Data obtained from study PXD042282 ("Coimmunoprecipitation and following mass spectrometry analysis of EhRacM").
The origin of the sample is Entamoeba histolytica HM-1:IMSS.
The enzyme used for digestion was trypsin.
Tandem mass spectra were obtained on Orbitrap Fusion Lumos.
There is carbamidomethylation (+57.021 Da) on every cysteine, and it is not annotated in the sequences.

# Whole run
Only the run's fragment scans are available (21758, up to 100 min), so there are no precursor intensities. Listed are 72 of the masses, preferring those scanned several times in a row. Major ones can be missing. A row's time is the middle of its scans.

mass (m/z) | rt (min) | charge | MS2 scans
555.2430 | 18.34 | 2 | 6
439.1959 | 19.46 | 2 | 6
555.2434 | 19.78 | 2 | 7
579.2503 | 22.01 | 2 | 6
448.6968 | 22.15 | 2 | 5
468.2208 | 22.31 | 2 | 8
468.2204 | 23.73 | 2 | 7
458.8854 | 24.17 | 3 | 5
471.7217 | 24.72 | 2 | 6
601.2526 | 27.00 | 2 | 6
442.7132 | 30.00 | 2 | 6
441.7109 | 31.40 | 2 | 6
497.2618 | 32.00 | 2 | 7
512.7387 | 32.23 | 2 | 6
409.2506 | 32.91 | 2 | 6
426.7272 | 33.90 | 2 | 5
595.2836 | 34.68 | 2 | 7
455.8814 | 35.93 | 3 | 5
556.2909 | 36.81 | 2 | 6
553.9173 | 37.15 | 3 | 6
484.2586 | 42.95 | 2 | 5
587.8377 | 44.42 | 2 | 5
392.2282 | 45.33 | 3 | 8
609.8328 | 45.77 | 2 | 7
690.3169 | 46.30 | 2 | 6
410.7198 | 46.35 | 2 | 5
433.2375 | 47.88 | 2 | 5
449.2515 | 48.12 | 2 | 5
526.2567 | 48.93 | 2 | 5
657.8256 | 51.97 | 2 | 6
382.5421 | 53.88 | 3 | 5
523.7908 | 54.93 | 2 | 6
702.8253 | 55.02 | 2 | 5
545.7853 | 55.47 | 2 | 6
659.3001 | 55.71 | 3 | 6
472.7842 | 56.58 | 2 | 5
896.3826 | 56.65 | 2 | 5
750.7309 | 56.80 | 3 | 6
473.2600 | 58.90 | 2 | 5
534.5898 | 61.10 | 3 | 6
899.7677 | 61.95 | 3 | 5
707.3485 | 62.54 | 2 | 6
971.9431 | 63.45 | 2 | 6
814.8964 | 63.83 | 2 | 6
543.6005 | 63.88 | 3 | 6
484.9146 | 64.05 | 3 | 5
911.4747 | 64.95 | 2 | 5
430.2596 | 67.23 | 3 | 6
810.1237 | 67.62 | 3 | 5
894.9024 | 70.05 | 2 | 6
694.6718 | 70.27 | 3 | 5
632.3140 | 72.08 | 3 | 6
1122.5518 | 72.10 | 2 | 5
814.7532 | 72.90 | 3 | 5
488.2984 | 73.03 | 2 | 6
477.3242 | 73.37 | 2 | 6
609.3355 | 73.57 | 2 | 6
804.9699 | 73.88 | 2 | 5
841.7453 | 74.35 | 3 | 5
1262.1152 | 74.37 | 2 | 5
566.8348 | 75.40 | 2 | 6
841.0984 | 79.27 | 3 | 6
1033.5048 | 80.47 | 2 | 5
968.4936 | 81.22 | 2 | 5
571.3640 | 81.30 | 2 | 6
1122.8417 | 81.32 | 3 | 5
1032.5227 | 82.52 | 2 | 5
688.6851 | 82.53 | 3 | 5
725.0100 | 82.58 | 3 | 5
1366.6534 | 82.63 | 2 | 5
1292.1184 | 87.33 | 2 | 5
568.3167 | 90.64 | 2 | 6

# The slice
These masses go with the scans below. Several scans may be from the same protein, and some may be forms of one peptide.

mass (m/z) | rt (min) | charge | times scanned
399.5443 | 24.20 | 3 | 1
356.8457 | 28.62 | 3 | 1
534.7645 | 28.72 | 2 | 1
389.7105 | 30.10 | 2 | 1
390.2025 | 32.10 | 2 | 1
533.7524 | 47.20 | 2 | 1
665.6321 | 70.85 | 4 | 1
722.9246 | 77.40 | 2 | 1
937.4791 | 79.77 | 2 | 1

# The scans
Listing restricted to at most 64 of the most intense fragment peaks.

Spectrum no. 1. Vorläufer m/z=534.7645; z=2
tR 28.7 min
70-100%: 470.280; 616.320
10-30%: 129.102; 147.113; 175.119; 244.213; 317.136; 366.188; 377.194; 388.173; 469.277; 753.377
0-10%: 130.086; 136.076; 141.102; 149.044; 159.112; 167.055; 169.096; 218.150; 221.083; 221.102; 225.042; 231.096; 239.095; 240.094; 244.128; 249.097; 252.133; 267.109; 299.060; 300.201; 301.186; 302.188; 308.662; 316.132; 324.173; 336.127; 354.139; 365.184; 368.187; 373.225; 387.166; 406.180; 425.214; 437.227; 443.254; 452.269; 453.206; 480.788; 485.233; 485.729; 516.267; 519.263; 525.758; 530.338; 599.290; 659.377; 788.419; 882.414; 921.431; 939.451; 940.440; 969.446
Proposed peptide: VSEHPGWTR - almost certain
Fragment matches: 159.11 (a2), 169.10 (b2-H2O), 175.12 (y1), 308.66 (y5(2+)), 336.13 (internal-SEH-H2O), 354.14 (internal-SEH), 368.19 (y6-H2O(2+)), 377.19 (y6(2+)), 388.17 (b7-H2O(2+)), 425.21 (a4), 453.21 (b4), 485.23 (y8(2+)), 519.26 (y4), 525.76 (prec-H2O(2+)), 599.29 (y5-NH3), 616.32 (y5), 753.38 (y6), 882.41 (y7), 969.45 (y8)

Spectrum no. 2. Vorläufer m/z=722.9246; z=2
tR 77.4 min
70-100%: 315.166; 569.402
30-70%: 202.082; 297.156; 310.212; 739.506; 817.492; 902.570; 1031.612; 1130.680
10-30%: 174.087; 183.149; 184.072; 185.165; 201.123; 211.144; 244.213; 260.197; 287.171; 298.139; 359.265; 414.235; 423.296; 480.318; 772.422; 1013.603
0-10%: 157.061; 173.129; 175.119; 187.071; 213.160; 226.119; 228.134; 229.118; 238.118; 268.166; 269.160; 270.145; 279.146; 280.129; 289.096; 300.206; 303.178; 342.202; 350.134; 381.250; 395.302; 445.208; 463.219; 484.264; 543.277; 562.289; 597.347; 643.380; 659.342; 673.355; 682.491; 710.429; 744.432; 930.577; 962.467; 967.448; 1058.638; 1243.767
Proposed peptide: NSLVEYGLPIVIK - almost certain
Fragment matches: 173.13 (internal-SL-CO), 174.09 (a2), 183.15 (internal-LP-CO), 184.07 (b2-H2O), 185.17 (internal-LV-CO), 201.12 (internal-SL), 202.08 (b2), 211.14 (internal-LP), 213.16 (internal-LV), 229.12 (internal-VE), 260.20 (y2), 268.17 (internal-GLP), 287.17 (a3), 297.16 (b3-H2O), 298.14 (b3-NH3), 310.21 (internal-PIV), 315.17 (b3), 342.20 (internal-LVE), 350.13 (internal-EYG), 359.27 (y3), 381.25 (internal-GLPI), 414.24 (b4), 423.30 (internal-LPIV), 463.22 (internal-EYGL), 543.28 (b5), 569.40 (y5), 682.49 (y6), 739.51 (y7), 902.57 (y8), 1013.60 (y9-H2O), 1031.61 (y9), 1130.68 (y10), 1243.77 (y11)

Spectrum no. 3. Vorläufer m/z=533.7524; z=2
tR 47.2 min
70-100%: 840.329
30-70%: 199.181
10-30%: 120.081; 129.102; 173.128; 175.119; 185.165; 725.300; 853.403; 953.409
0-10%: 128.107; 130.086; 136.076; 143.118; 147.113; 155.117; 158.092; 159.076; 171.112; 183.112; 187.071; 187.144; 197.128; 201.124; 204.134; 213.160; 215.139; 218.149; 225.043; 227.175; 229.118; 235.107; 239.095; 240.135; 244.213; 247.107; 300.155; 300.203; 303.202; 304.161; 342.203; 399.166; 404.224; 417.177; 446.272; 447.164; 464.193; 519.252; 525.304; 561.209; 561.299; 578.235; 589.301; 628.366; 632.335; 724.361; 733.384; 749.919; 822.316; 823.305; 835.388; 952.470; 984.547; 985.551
Proposed peptide: IIDFNCER - almost certain
Fragment matches: 120.08 (immonium F), 158.09 (y1-NH3), 175.12 (y1), 199.18 (a2), 201.12 (internal-ID-CO), 227.18 (b2), 229.12 (internal-ID), 304.16 (y2), 342.20 (b3), 447.16 (y3-NH3), 464.19 (y3), 561.21 (y4-NH3), 578.24 (y4), 725.30 (y5), 822.32 (y6-H2O), 823.31 (y6-NH3), 840.33 (y6), 953.41 (y7)
Another precursor seems to contribute: LVEYDSALR, charge 2, m/z 533.28; its peaks: 213.16 (b2), 446.27 (y4), 561.30 (y5), 724.36 (y6), 853.40 (y7), 952.47 (y8)

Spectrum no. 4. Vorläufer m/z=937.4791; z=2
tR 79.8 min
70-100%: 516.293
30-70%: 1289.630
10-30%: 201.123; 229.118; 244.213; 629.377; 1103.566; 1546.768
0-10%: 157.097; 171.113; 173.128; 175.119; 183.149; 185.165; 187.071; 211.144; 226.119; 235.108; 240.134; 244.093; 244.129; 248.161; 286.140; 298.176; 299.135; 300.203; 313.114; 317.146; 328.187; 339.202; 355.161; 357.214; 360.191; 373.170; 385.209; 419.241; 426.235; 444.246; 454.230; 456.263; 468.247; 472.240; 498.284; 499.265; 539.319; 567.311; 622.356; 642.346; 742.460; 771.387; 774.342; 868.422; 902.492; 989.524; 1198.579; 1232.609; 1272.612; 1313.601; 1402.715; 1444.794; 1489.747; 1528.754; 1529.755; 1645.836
Proposed peptide: DIVGSLGENSCILPPFR - almost certain
Fragment matches: 157.10 (internal-VG), 171.11 (internal-LG), 175.12 (y1), 183.15 (internal-LP-CO), 187.07 (internal-GE), 201.12 (a2), 211.14 (internal-LP), 226.12 (internal-VGS-H2O), 229.12 (b2), 244.09 (internal-EN), 244.13 (internal-VGS), 328.19 (b3), 357.21 (a4), 385.21 (b4), 419.24 (y3), 444.25 (a5), 454.23 (b5-H2O), 472.24 (b5), 498.28 (y4-H2O), 499.27 (y4-NH3), 516.29 (y4), 567.31 (b6-H2O), 629.38 (y5), 642.35 (b7), 742.46 (y6), 771.39 (b8), 902.49 (y7), 989.52 (y8), 1103.57 (y9), 1232.61 (y10), 1272.61 (y11-NH3), 1289.63 (y11), 1402.72 (y12), 1489.75 (y13), 1528.75 (y14-H2O), 1529.76 (y14-NH3), 1546.77 (y14), 1645.84 (y15)

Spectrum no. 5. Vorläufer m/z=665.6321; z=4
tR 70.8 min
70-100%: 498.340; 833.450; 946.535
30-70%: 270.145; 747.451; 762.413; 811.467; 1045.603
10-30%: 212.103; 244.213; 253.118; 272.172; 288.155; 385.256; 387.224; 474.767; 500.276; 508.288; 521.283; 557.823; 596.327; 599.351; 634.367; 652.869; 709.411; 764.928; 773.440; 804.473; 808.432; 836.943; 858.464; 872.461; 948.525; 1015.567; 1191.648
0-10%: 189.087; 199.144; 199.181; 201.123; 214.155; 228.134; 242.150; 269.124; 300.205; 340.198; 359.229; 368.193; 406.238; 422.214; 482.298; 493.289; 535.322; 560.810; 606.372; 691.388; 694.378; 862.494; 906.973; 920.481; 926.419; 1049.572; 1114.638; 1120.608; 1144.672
Proposed peptide: IGNHVLIGPNVQLIAATHPTDPLIR - almost certain
Fragment matches: 269.12 (internal-GPN), 368.19 (internal-GPNV), 406.24 (y7(2+)), 422.21 (b4), 474.77 (y8(2+)), 493.29 (a5), 498.34 (y4), 508.29 (b10(2+)), 521.28 (b5), 557.82 (b11(2+)), 560.81 (y10(2+)), 596.33 (y11(2+)), 606.37 (a6), 634.37 (b6), 652.87 (y12(2+)), 709.41 (y13(2+)), 747.45 (b7), 764.93 (y14-NH3(2+)), 773.44 (y14(2+)), 804.47 (b8), 811.47 (y7), 948.53 (y8), 1015.57 (b10), 1049.57 (y9), 1114.64 (b11), 1120.61 (y10), 1191.65 (y11)

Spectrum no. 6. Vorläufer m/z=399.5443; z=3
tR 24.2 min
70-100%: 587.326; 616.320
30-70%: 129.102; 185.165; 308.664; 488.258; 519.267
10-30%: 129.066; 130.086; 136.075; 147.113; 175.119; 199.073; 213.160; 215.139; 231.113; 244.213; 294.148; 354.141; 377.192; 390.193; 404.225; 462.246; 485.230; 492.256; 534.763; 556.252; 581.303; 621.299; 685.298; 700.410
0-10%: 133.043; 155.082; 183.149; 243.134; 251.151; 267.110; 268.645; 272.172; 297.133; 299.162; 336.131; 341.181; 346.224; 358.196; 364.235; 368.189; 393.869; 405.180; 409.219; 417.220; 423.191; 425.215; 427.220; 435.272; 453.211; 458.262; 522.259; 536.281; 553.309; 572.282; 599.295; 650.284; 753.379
Compared with scan 1, this peptide measures about 128.10 Da heavier. Shared peaks include scan 1's y1, y4, y5, y5(2+), y6, y6(2+) and y8(2+). Moved by the same mass: that scan's b4 to 581.30 (b5 here).
Proposed peptide: KVSEHPGWTR - almost certain
Fragment matches: 175.12 (y1), 308.66 (y5(2+)), 336.13 (internal-SEH-H2O), 354.14 (internal-SEH), 368.19 (b7(2+)), 377.19 (y6(2+)), 393.87 (prec-NH3(3+)), 427.22 (b4-NH3), 453.21 (internal-VSEH), 462.25 (y3), 485.23 (y8(2+)), 519.27 (y4), 534.76 (y9(2+)), 553.31 (a5), 581.30 (b5), 599.30 (y5-NH3), 616.32 (y5), 753.38 (y6)
Another precursor seems to contribute: VLVAQNR, charge 2, m/z 400.24; its peaks: 213.16 (b2), 417.22 (y3), 488.26 (y4), 587.33 (y5), 700.41 (y6)

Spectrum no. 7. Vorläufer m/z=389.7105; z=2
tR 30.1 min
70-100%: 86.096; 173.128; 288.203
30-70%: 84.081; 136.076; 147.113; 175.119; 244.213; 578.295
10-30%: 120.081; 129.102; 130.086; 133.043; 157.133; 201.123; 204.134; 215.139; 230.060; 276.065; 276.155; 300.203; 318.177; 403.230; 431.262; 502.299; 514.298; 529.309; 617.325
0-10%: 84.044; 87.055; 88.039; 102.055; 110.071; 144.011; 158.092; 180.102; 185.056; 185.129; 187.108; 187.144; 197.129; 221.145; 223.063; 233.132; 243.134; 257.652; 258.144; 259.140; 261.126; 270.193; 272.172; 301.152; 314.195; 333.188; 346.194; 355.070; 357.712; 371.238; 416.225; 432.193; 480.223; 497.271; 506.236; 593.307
Proposed peptide: SLM(+15.99)LNGK - almost certain
Fragment matches: 84.08 (immonium K-NH3), 86.10 (immonium L/I), 87.06 (immonium N), 129.10 (y1-H2O), 130.09 (y1-NH3), 147.11 (y1), 173.13 (a2), 187.11 (y2-NH3), 201.12 (b2), 204.13 (y2), 301.15 (y3-NH3), 314.20 (y6-CH4SO(2+)), 318.18 (y3), 346.19 (y6(2+)), 357.71 (prec-CH4SO(2+)), 431.26 (y4), 432.19 (internal-M(+15.99)LNG), 514.30 (y5-CH4SO), 578.30 (y5)

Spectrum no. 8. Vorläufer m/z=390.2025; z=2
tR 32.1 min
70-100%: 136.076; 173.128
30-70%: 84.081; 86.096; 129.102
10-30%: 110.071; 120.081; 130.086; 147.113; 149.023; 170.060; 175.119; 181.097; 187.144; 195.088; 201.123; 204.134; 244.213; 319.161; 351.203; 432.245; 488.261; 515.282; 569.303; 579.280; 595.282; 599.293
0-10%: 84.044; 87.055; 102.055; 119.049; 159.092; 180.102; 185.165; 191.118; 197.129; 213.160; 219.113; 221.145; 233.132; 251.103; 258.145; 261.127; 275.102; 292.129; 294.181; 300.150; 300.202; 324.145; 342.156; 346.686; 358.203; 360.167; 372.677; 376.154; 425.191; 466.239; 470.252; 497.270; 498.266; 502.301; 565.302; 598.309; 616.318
Against scan 7, the neutral mass is about 0.98 Da heavier. Recurring here: scan 7's b2, y1 and y2. Shifted by that mass, divided by the ion's charge: scan 7's y3 to 319.16, y4 to 432.25, y5 to 579.28, y6(2+) to 346.69.
Proposed peptide: SLM(+15.99)LN(+0.98)GK - almost certain
Fragment matches: 84.08 (immonium K-NH3), 86.10 (immonium L/I), 129.10 (y1-H2O), 130.09 (y1-NH3), 147.11 (y1), 173.13 (a2), 201.12 (b2), 204.13 (y2), 319.16 (y3), 346.69 (y6(2+)), 358.20 (prec-CH4SO(2+)), 376.15 (internal-M(+15.99)LN(+0.98)), 432.25 (y4), 515.28 (y5-CH4SO), 579.28 (y5)

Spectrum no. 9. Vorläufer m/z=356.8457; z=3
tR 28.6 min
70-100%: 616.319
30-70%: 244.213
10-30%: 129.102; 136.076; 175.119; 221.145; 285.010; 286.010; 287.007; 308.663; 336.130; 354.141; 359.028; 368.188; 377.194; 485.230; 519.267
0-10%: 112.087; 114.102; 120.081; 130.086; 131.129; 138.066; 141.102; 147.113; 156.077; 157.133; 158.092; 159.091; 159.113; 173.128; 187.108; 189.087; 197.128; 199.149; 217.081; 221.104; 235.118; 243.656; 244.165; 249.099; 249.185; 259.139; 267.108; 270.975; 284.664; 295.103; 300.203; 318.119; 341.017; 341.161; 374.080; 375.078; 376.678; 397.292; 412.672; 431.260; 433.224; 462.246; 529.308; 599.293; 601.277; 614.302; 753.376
The same neutral mass as scan 1, in a different charge state and at about the same time. Recurring here: scan 1's y1, y4, y5, y5(2+), y6, y6(2+) and y8(2+).
Proposed peptide: VSEHPGWTR - almost certain
Fragment matches: 112.09 (immonium R-NH3), 158.09 (y1-NH3), 159.09 (immonium W), 159.11 (a2), 175.12 (y1), 187.11 (b2), 189.09 (internal-SE-CO), 217.08 (internal-SE), 235.12 (internal-HP), 249.10 (internal-EH-H2O), 259.14 (y2-NH3), 267.11 (internal-EH), 308.66 (y5(2+)), 336.13 (internal-SEH-H2O), 341.16 (internal-PGW), 354.14 (internal-SEH), 368.19 (y6-H2O(2+)), 377.19 (y6(2+)), 462.25 (y3), 485.23 (y8(2+)), 519.27 (y4), 599.29 (y5-NH3), 616.32 (y5), 753.38 (y6)

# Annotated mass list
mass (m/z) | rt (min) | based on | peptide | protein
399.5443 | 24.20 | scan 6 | KVSEHPGWTR | Acetyltransferase, putative (C4MAJ4)
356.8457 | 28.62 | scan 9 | VSEHPGWTR | Acetyltransferase, putative (C4MAJ4)
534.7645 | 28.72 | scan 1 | VSEHPGWTR | Acetyltransferase, putative (C4MAJ4)
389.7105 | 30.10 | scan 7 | SLM(+15.99)LNGK | Acetyltransferase, putative (C4MAJ4)
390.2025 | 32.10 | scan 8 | SLM(+15.99)LN(+0.98)GK | Acetyltransferase, putative (C4MAJ4)
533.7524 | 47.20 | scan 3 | IIDFNCER | Acetyltransferase, putative (C4MAJ4)
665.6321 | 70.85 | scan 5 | IGNHVLIGPNVQLIAATHPTDPLIR | Acetyltransferase, putative (C4MAJ4)
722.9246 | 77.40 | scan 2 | NSLVEYGLPIVIK | Acetyltransferase, putative (C4MAJ4)
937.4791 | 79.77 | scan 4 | DIVGSLGENSCILPPFR | Acetyltransferase, putative (C4MAJ4)

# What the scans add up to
- Scans 1, 2, 3, 4, 5, 6, 7, 8 and 9: 7 peptides of Acetyltransferase, putative (EHI_143110, C4MAJ4). These scans cover residues 10-16, 36-43, 54-70, 99-136 and 185-194 of its 202 residues.